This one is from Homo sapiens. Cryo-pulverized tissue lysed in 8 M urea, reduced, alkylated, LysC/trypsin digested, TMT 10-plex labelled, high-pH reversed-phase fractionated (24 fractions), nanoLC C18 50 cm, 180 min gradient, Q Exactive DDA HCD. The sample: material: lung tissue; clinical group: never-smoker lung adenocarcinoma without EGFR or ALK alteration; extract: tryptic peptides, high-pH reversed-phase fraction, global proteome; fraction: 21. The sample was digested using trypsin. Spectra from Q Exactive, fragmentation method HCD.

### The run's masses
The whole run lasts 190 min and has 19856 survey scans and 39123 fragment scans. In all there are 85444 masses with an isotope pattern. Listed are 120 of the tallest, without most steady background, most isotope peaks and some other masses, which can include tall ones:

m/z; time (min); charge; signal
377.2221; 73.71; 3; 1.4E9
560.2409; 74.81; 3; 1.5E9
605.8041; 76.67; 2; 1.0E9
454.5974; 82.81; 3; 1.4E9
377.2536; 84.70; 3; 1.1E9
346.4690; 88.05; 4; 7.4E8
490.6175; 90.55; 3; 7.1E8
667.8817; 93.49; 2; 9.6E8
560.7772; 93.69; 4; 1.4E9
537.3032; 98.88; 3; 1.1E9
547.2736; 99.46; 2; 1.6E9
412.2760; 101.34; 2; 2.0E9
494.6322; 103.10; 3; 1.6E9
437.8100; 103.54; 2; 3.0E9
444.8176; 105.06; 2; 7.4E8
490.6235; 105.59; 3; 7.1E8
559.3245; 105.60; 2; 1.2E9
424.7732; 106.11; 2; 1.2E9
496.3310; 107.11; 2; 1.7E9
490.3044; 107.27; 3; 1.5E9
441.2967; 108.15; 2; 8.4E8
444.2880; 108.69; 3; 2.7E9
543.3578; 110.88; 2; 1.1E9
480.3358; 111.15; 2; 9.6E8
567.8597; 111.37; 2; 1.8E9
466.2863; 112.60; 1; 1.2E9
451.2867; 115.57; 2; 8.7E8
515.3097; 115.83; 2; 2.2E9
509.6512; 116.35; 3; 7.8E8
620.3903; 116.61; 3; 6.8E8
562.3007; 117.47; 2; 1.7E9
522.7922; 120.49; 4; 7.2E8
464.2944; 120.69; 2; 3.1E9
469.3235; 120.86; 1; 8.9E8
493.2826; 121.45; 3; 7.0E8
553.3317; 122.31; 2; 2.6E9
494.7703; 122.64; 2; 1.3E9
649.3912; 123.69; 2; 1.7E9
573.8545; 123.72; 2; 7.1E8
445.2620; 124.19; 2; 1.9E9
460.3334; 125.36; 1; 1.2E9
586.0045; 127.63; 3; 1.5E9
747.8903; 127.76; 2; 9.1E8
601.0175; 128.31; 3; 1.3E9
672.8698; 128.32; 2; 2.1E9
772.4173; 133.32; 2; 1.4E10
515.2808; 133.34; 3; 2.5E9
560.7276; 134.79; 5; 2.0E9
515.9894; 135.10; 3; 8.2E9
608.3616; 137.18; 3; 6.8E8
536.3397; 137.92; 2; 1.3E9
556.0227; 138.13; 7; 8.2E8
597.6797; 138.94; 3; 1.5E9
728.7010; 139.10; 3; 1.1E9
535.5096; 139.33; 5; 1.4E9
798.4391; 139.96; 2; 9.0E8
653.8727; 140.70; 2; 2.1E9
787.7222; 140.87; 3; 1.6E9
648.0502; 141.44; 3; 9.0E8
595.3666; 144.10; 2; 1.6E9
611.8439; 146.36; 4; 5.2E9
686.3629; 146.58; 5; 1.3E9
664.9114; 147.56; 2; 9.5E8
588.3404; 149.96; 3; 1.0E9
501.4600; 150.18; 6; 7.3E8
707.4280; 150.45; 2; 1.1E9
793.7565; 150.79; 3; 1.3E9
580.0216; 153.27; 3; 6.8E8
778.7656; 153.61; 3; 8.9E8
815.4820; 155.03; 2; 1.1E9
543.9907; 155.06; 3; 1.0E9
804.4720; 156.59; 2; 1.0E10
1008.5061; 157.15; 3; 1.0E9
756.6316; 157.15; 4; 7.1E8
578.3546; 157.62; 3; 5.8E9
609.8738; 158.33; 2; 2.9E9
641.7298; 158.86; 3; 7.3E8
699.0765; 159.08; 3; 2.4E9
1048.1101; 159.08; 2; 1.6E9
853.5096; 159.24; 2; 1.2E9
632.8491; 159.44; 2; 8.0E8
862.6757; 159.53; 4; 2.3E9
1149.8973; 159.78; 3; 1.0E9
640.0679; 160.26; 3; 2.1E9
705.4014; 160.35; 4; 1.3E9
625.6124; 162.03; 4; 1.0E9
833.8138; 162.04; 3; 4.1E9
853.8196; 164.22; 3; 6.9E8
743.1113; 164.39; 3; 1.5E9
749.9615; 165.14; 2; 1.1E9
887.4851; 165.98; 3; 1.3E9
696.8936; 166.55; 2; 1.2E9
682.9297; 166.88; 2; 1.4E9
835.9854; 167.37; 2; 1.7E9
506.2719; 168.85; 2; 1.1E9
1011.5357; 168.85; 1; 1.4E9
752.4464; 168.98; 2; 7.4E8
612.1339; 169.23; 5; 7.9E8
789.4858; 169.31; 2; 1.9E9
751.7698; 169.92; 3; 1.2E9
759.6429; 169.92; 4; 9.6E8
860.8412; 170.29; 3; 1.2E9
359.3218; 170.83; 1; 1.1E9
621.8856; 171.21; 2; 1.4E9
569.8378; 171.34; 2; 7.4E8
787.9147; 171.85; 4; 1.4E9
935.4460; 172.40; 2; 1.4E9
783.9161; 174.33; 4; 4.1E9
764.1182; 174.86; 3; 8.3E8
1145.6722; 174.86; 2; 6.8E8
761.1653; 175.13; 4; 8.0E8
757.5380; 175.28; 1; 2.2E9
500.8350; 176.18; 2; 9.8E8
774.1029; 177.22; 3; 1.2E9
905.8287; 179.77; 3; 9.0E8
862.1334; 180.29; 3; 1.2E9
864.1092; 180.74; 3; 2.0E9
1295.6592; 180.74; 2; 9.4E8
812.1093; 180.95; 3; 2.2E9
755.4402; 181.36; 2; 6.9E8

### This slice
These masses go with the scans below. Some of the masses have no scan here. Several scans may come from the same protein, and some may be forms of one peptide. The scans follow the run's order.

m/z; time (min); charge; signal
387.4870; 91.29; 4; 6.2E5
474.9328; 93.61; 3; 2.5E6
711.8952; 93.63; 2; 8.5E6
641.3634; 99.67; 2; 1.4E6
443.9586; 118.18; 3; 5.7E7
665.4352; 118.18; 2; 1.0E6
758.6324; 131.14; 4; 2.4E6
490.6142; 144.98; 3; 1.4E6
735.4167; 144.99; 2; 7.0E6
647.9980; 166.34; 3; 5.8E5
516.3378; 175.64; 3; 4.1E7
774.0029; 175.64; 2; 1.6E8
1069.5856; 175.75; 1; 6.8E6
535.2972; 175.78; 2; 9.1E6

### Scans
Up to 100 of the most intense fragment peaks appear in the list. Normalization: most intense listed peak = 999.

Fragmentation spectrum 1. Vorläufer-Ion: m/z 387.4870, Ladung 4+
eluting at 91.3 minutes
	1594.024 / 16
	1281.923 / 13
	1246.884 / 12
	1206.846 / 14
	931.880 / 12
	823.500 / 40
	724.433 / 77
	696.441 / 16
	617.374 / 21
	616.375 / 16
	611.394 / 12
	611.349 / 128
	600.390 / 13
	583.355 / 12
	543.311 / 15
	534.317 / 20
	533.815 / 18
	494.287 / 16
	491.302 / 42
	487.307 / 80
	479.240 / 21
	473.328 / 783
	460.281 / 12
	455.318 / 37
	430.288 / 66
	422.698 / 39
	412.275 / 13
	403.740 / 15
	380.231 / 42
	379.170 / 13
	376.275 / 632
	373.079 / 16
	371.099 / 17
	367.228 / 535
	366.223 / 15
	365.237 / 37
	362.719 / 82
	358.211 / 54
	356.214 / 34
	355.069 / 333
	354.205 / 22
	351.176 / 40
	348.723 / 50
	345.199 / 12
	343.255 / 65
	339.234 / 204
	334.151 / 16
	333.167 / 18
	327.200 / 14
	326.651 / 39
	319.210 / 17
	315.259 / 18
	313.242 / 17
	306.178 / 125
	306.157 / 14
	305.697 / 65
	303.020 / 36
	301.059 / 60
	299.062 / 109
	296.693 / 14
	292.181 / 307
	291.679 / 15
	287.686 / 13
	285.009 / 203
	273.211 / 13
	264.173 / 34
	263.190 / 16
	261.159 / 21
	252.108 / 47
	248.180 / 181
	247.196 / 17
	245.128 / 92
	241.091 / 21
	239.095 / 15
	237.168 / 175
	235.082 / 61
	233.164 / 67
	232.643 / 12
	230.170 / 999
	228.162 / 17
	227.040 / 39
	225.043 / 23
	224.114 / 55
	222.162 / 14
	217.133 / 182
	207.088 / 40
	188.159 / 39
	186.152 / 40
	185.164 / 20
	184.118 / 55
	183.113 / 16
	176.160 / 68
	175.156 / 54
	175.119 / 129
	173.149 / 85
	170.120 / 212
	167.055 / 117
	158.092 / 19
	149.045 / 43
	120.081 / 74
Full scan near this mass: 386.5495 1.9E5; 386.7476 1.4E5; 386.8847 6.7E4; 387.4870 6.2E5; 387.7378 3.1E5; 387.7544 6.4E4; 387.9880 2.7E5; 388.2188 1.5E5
Possible peptides:
1. (tmt)-HPFIVNHPK(tmt): 0.99
Protein: Double-stranded RNA-specific adenosine deaminase (ADAR, P55265)
Fragment annotation: [(230.170, "intact tag"), (473.328, "y2"), (376.275, "y1"), (367.228, "b1"), (339.234, "a1"), (237.168, "y2++"), (611.349, "b3"), (306.178, "b3++"), (362.719, "b4++"), (724.433, "b4"), (120.081, "imm. F"), (305.697, "y3++"), (184.118, "b1++"), (358.211, "int PFI"), (351.176, "int VNH"), (823.500, "b5"), (455.318, "y2-H2O"), (354.205, "y4-NH3++"), (534.317, "y7-NH3++ isotope"), (533.815, "y7-NH3++"), (696.441, "a4"), (403.740, "y5-NH3++"), (327.200, "int IVN"), (232.643, "b2++"), (583.355, "a3"), (460.281, "y6-NH3++")]

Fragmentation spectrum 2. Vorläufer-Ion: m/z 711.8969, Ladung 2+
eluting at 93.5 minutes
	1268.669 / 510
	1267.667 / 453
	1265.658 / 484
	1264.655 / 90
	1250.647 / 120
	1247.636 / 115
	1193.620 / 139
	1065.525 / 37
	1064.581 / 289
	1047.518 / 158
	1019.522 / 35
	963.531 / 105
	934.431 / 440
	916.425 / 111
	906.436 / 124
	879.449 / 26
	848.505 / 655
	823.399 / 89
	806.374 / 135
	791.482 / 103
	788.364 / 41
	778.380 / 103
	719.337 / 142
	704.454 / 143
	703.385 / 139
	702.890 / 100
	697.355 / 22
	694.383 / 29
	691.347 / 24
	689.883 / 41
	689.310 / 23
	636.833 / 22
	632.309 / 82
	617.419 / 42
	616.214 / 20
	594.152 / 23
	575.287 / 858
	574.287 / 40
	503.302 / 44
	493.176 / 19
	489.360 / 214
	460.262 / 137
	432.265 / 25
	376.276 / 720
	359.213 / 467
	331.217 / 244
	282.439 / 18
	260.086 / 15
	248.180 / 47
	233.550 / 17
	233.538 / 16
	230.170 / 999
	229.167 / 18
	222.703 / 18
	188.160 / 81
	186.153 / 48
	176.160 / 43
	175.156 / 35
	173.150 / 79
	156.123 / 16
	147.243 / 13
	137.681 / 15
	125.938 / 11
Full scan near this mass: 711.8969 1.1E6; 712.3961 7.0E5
Possible peptides:
1. (tmt)-ETDGSSQIK(tmt): 0.99
Protein: General transcription factor II-I (GTF2I, P78347)
Fragment annotation: [(230.170, "intact tag"), (575.287, "b3"), (376.276, "y1"), (848.505, "y6"), (359.213, "b1"), (934.431, "b7"), (1064.581, "y8"), (331.217, "a1"), (489.360, "y2"), (1047.518, "b8"), (704.454, "y4"), (719.337, "b5"), (703.385, "prec-NH3++"), (460.262, "b2"), (806.374, "b6"), (906.436, "a7"), (916.425, "b7-H2O"), (963.531, "y7"), (778.380, "a6"), (791.482, "y5"), (702.890, "prec-H2O++"), (632.309, "b4"), (617.419, "y3"), (788.364, "b6-H2O"), (1019.522, "a8"), (432.265, "a2"), (691.347, "a5"), (260.086, "int DGS")]

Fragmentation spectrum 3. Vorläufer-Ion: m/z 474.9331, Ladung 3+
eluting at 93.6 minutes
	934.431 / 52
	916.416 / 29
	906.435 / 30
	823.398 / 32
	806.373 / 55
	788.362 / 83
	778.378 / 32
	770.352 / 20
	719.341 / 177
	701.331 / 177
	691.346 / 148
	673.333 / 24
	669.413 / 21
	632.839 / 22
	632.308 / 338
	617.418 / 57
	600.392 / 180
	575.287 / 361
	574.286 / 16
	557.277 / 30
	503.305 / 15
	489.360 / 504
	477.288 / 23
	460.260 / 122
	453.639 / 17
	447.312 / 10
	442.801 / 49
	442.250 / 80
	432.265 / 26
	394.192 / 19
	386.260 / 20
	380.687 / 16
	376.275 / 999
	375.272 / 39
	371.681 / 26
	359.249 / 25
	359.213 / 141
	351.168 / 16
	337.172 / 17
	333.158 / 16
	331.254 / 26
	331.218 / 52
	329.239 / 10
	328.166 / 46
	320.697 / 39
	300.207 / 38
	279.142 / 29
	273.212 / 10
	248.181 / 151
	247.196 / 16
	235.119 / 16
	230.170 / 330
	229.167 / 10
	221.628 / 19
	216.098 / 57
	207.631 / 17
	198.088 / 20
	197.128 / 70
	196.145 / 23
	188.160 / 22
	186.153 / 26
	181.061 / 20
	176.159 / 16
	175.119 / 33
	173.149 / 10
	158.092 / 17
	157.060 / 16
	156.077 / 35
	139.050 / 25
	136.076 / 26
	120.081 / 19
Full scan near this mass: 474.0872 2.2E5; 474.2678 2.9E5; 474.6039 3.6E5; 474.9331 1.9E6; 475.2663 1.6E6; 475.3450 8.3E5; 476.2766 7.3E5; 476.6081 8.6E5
The same neutral mass as scan 2, at another charge and at about the same time. The peaks in common include scan 2's b3, b4, b5, b6, b7, y1, y2 and y3.
Possible peptides:
1. (tmt)-ETDGSSQIK(tmt): 0.99
Protein: General transcription factor II-I (GTF2I, P78347)
Fragment annotation: [(376.275, "y1"), (489.360, "y2"), (575.287, "b3"), (632.308, "b4"), (230.170, "intact tag"), (600.392, "y3-NH3"), (719.341, "b5"), (701.331, "b5-H2O"), (691.346, "a5"), (359.213, "b1"), (460.260, "b2"), (788.362, "b6-H2O"), (442.250, "b2-H2O"), (216.098, "int SQ"), (617.418, "y3"), (806.373, "b6"), (934.431, "b7"), (331.218, "a1"), (778.378, "a6"), (557.277, "b3-H2O"), (906.435, "a7"), (916.416, "b7-H2O"), (432.265, "a2"), (359.249, "y1-NH3"), (198.088, "int SQ-H2O")]

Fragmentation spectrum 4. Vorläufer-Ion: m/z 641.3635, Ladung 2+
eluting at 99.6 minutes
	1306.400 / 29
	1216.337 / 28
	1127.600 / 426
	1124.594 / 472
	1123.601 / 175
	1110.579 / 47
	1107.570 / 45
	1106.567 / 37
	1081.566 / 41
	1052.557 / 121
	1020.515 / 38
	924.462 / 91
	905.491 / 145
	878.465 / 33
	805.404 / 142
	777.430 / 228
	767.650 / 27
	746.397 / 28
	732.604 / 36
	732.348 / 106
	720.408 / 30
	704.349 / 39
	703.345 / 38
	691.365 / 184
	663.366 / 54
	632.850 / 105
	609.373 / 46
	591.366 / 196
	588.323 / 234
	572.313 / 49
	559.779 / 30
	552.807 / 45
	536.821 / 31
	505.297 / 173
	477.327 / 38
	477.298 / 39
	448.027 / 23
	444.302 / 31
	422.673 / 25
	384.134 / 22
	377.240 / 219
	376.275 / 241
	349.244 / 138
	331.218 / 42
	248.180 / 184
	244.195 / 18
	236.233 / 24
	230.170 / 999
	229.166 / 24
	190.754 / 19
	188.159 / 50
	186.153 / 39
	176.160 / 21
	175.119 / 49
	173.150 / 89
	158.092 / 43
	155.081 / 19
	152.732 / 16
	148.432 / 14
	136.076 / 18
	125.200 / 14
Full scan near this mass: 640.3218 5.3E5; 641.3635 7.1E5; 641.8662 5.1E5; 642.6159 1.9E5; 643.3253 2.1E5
Possible peptides:
1. (tmt)-FQGENTK(tmt): 0.99
Protein: Coiled-coil domain-containing protein 124 (CCDC124, Q96CT7)
Fragment annotation: [(230.170, "intact tag"), (376.275, "y1"), (777.430, "y5"), (377.240, "b1"), (591.366, "y3"), (691.365, "b4"), (505.297, "b2"), (905.491, "y6"), (805.404, "b5"), (349.244, "a1"), (632.850, "prec-NH3++"), (663.366, "a4"), (477.298, "a2"), (477.327, "y2"), (720.408, "y4")]

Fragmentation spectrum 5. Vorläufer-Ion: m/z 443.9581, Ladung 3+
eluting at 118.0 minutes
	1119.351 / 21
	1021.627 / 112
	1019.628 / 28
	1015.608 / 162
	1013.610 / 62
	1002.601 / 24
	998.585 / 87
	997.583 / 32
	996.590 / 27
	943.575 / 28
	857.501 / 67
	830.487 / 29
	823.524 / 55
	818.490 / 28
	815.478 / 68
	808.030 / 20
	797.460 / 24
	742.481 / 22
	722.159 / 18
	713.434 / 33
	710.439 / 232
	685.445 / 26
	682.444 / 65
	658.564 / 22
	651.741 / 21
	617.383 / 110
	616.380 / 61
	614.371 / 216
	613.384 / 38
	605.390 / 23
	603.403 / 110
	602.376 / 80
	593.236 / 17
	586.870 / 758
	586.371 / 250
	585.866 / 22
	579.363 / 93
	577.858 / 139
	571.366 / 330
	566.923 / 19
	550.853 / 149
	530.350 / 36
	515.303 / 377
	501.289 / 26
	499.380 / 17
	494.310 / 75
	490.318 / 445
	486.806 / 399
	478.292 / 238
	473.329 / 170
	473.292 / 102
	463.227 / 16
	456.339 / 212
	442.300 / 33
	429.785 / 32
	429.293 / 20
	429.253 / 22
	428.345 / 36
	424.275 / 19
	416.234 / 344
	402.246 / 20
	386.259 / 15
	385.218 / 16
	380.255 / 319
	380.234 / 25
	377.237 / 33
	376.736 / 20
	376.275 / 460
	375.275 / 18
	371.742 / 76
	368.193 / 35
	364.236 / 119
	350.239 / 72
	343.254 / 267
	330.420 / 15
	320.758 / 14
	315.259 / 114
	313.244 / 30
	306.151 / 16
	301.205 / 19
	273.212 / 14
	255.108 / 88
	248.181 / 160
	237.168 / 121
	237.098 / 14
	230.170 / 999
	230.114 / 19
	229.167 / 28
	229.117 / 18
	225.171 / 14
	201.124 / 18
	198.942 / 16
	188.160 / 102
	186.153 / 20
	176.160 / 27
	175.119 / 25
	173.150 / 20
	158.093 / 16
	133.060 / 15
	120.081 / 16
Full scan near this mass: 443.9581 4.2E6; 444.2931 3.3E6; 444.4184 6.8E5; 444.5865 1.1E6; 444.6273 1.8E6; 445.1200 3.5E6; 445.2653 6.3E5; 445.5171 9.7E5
Possible peptides:
1. (tmt)-LIDRLNK(tmt): 0.99
Protein: Saccharopine dehydrogenase-like oxidoreductase (SCCPDH, Q8NBX0)
Fragment annotation: [(230.170, "intact tag"), (376.275, "y1"), (490.318, "y2"), (571.366, "b3"), (380.255, "y4++"), (343.254, "b1"), (586.371, "y3-NH3"), (710.439, "b4-NH3"), (456.339, "b2"), (364.236, "b4++"), (315.259, "a1"), (603.403, "y3"), (473.292, "y2-NH3"), (371.742, "y4-NH3++"), (494.310, "y6++"), (857.501, "y5-NH3"), (823.524, "b5-NH3"), (428.345, "a2"), (429.253, "y5-NH3++"), (742.481, "y4-NH3"), (385.218, "int IDR")]

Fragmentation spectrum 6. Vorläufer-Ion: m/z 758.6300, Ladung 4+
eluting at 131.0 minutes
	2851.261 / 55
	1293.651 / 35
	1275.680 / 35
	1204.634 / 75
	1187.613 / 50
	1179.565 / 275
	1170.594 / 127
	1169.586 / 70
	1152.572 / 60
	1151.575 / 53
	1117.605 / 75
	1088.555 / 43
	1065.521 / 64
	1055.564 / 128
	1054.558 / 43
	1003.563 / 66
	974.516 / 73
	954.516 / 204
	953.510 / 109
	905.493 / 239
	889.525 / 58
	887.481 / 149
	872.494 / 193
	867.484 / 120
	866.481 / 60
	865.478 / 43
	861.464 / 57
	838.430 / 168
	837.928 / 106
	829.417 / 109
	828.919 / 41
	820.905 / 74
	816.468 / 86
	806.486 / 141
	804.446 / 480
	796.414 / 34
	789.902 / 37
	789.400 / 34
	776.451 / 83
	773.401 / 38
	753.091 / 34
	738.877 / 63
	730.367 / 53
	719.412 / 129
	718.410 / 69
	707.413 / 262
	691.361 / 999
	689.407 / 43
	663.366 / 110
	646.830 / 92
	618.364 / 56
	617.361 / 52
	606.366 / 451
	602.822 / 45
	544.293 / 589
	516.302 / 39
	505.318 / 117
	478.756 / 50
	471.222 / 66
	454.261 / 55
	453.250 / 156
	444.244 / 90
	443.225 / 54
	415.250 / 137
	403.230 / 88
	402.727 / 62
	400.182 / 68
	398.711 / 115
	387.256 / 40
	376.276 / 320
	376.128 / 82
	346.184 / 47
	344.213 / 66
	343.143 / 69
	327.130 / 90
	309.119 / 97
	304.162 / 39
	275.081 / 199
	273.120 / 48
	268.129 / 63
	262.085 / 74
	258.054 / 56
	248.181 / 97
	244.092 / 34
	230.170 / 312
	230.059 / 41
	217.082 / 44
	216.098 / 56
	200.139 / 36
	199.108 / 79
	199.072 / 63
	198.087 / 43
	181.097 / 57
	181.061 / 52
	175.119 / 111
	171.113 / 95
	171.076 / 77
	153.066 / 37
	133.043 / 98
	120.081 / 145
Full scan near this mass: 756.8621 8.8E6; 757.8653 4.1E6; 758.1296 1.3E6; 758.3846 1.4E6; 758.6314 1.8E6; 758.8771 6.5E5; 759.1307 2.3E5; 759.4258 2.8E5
Possible peptides:
1. (tmt)-NAEFLTC(cam)NIPTSNASNNM(ox)VTTEK(tmt) as its M+1 isotope: 0.95
Protein: Double-stranded RNA-specific adenosine deaminase (ADAR, P55265)
Fragment annotation: [(691.361, "b4"), (544.293, "b3"), (804.446, "b5"), (606.366, "y3"), (376.276, "y1"), (230.170, "intact tag"), (1179.565, "b8"), (707.413, "y4"), (905.493, "b6"), (954.516, "y6 isotope"), (275.081, "int C(cam)N"), (887.481, "b6-H2O"), (120.081, "imm. F"), (806.486, "y5"), (415.250, "b2"), (505.318, "y2"), (663.366, "a4"), (953.510, "y6"), (133.043, "imm. C(cam)"), (171.113, "int PT-CO"), (776.451, "a5"), (376.128, "int TC(cam)N"), (199.108, "int PT"), (1117.605, "y8-CH4SO"), (1204.634, "y9-CH4SO"), (262.085, "int TC(cam)"), (400.182, "int PTSN"), (1003.563, "y7-CH4SO"), (471.222, "int PTSNA"), (344.213, "b1"), (1065.521, "b7"), (1152.572, "a8 isotope"), (889.525, "y6-CH4SO"), (181.097, "int PT-H2O"), (1151.575, "a8"), (273.120, "int SNA"), (689.407, "y4-H2O"), (387.256, "a2"), (516.302, "a3"), (1275.680, "y10-CH4SO")]

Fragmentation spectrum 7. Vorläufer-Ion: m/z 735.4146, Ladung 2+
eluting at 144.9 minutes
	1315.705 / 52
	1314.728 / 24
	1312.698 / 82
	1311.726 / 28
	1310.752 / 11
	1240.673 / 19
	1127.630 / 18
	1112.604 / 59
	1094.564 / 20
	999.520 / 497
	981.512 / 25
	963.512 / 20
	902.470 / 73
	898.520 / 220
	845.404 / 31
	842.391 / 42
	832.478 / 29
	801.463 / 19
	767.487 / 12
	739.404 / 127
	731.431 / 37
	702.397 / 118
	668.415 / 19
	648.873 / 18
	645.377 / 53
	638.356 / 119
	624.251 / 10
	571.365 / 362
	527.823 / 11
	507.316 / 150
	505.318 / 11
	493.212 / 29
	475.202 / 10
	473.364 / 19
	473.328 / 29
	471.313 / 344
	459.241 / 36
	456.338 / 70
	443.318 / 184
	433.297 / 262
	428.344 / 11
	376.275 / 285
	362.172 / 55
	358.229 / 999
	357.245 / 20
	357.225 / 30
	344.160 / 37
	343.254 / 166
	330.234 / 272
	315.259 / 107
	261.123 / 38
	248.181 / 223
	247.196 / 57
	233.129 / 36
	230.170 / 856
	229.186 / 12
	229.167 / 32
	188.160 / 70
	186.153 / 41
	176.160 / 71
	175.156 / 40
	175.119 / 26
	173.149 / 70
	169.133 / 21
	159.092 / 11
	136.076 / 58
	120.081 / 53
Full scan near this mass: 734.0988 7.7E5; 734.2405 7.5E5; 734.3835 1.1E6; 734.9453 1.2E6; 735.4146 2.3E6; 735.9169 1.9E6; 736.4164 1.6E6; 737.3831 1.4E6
Possible peptides:
1. (tmt)-QIPYTMMK(tmt): 0.99
Protein: Solute carrier family 25 member 3 (SLC25A3, Q00325)
Fragment annotation: [(358.229, "b1"), (230.170, "intact tag"), (999.520, "y6"), (471.313, "b2"), (376.275, "y1"), (330.234, "a1"), (443.318, "a2"), (507.316, "y2"), (739.404, "y4"), (638.356, "y3"), (902.470, "y5"), (1112.604, "y7"), (136.076, "imm. Y"), (362.172, "int PYT"), (261.123, "int PY"), (731.431, "b4"), (344.160, "int PYT-H2O"), (233.129, "int PY-CO"), (832.478, "b5"), (493.212, "int PYTM"), (981.512, "y6-H2O"), (1094.564, "b7"), (963.512, "b6"), (624.251, "int PYTMM")]

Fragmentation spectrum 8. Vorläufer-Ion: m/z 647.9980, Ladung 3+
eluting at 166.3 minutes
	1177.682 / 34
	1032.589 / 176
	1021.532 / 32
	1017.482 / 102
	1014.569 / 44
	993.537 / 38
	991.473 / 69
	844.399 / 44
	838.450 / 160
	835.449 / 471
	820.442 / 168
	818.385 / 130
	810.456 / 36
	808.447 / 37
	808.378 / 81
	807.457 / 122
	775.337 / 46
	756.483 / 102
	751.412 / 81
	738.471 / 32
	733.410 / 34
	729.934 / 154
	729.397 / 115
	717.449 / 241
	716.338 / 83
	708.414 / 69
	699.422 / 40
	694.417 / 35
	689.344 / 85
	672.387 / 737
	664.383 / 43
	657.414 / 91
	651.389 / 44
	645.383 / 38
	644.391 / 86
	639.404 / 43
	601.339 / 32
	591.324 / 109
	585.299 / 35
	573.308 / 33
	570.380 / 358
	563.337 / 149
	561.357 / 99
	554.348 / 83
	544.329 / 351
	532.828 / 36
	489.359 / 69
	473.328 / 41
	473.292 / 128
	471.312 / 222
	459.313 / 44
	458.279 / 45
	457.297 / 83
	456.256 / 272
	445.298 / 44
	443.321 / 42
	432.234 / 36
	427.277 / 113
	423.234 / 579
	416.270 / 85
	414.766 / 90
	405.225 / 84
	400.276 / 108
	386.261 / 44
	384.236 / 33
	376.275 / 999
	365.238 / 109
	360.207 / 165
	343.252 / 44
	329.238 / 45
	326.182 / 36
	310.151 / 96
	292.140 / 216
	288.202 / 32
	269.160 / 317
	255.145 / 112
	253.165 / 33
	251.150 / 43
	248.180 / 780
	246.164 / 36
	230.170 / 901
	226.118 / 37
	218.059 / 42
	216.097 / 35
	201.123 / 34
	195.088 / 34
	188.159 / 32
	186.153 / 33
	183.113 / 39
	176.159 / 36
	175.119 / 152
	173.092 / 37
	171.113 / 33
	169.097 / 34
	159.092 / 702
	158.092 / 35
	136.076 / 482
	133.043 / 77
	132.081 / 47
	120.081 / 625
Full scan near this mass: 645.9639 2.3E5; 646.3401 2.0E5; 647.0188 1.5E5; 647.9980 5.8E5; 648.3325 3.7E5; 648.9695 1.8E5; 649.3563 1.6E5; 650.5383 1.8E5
Possible peptides:
1. (tmt)-SVFTSSLFQMEPSPR: 0.90
Protein: Rho GTPase-activating protein 31 (ARHGAP31, Q2M1Z3)
Fragment annotation: [(230.170, "intact tag"), (120.081, "imm. F"), (456.256, "y4"), (820.442, "b6-H2O"), (838.450, "b6"), (175.119, "y1"), (563.337, "b3"), (255.145, "y2-NH3"), (416.270, "b2"), (716.338, "y6"), (751.412, "b5"), (991.473, "y8"), (844.399, "y7"), (664.383, "b4"), (810.456, "a6"), (158.092, "y1-NH3"), (585.299, "y5"), (733.410, "b5-H2O")]

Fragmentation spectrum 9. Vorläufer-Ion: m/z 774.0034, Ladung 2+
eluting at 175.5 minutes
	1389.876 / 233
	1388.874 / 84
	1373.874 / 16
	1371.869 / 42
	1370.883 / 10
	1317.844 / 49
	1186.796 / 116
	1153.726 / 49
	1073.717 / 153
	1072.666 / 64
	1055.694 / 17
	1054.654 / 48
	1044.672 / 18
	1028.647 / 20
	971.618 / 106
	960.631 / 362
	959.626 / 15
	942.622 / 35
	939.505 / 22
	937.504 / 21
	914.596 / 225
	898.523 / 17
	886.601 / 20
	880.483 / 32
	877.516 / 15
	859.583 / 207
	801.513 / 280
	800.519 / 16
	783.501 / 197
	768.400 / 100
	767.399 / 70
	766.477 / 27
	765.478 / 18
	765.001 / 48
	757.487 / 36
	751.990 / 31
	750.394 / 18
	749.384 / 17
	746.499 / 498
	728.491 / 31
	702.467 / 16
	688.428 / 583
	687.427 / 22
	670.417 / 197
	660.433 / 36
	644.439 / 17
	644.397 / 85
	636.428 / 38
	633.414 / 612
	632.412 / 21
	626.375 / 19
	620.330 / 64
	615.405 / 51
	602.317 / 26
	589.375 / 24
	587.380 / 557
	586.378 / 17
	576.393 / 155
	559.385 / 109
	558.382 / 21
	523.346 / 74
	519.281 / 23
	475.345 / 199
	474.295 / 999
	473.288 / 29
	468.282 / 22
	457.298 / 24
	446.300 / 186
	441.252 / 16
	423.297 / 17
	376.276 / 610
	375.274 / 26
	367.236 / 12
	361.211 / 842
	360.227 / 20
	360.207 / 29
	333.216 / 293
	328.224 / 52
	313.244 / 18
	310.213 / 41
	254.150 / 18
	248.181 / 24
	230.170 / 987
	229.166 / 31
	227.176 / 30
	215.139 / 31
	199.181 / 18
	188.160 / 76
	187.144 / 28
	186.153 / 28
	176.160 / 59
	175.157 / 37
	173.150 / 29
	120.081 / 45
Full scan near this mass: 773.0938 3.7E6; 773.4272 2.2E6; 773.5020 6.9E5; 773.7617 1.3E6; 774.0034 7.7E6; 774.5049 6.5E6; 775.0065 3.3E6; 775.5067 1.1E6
Possible peptides:
1. (tmt)-MLITILGTVK(tmt): 0.99
Protein: Galectin-3 (LGALS3, P17931)
Fragment annotation: [(474.295, "b2"), (230.170, "intact tag"), (361.211, "b1"), (633.414, "y4"), (376.276, "y1"), (688.428, "b4"), (587.380, "b3"), (746.499, "y5"), (960.631, "y7"), (333.216, "a1"), (801.513, "b5"), (914.596, "b6"), (859.583, "y6"), (475.345, "y2"), (783.501, "b5-H2O"), (670.417, "b4-H2O"), (446.300, "a2"), (576.393, "y3"), (1073.717, "y8"), (1186.796, "y9"), (559.385, "a3"), (971.618, "b7"), (1072.666, "b8"), (328.224, "int LIT"), (615.405, "y4-H2O"), (1153.726, "b9-H2O"), (765.001, "prec-H2O++"), (1054.654, "b8-H2O"), (310.213, "int LIT-H2O"), (660.433, "a4"), (942.622, "y7-H2O"), (215.139, "int IT"), (728.491, "y5-H2O"), (227.176, "int LI"), (187.144, "int IT-CO"), (558.382, "y3-H2O"), (886.601, "a6"), (199.181, "int LI-CO"), (1044.672, "a8"), (1055.694, "y8-H2O")]

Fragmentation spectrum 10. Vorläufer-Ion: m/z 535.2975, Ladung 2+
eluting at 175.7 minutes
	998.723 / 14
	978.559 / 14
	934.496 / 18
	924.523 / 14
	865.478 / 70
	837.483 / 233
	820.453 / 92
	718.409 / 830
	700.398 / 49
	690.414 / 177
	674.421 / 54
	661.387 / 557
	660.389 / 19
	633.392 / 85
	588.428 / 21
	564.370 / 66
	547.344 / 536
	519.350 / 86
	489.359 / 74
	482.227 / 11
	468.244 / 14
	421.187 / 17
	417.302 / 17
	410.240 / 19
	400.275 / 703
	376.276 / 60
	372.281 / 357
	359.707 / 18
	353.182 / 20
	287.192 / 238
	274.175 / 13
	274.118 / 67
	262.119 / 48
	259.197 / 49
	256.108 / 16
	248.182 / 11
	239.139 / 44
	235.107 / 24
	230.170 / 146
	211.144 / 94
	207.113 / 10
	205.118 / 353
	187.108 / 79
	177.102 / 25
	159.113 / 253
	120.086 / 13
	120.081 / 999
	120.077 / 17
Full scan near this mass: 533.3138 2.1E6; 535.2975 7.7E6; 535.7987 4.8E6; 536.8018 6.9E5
Possible peptides:
1. (tmt)-GIFNGFSV: 0.99
Protein: Solute carrier family 25 member 3 (SLC25A3, Q00325)
Fragment annotation: [(120.081, "imm. F"), (718.409, "b5"), (400.275, "b2"), (661.387, "b4"), (547.344, "b3"), (372.281, "a2"), (205.118, "y2"), (287.192, "b1"), (837.483, "a6"), (690.414, "a5"), (230.170, "intact tag"), (519.350, "a3"), (633.392, "a4"), (187.108, "y2-H2O"), (865.478, "b6"), (259.197, "a1"), (700.398, "b5-H2O"), (262.119, "int FN"), (235.107, "int FS"), (934.496, "b7-H2O"), (207.113, "int FS-CO")]

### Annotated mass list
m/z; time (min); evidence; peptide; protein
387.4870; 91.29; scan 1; (tmt)-HPFIVNHPK(tmt); ADAR
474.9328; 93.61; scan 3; (tmt)-ETDGSSQIK(tmt); GTF2I
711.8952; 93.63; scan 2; (tmt)-ETDGSSQIK(tmt); GTF2I
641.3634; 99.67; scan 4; (tmt)-FQGENTK(tmt); CCDC124
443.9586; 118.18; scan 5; (tmt)-LIDRLNK(tmt); SCCPDH
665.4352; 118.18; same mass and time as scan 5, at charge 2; (tmt)-LIDRLNK(tmt); SCCPDH
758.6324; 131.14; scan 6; (tmt)-NAEFLTC(cam)NIPTSNASNNM(ox)VTTEK(tmt) as its M+1 isotope; ADAR
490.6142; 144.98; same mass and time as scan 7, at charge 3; (tmt)-QIPYTMMK(tmt); SLC25A3
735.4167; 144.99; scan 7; (tmt)-QIPYTMMK(tmt); SLC25A3
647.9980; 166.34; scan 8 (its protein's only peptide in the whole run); (tmt)-SVFTSSLFQMEPSPR; ARHGAP31 (rests on one peptide)
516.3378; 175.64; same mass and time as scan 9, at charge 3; (tmt)-MLITILGTVK(tmt); LGALS3
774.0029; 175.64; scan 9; (tmt)-MLITILGTVK(tmt); LGALS3
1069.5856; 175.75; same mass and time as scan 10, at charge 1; (tmt)-GIFNGFSV; SLC25A3
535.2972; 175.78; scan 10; (tmt)-GIFNGFSV; SLC25A3

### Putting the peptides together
- Scans 1 and 6: 2 peptides of Double-stranded RNA-specific adenosine deaminase (ADAR, P55265). These scans cover residues 386-408 and 1097-1105 of its 1226 residues.
- Scans 7 and 10: 2 peptides of Solute carrier family 25 member 3 (SLC25A3, Q00325). These scans cover residues 102-109 and 227-234 of its 362 residues.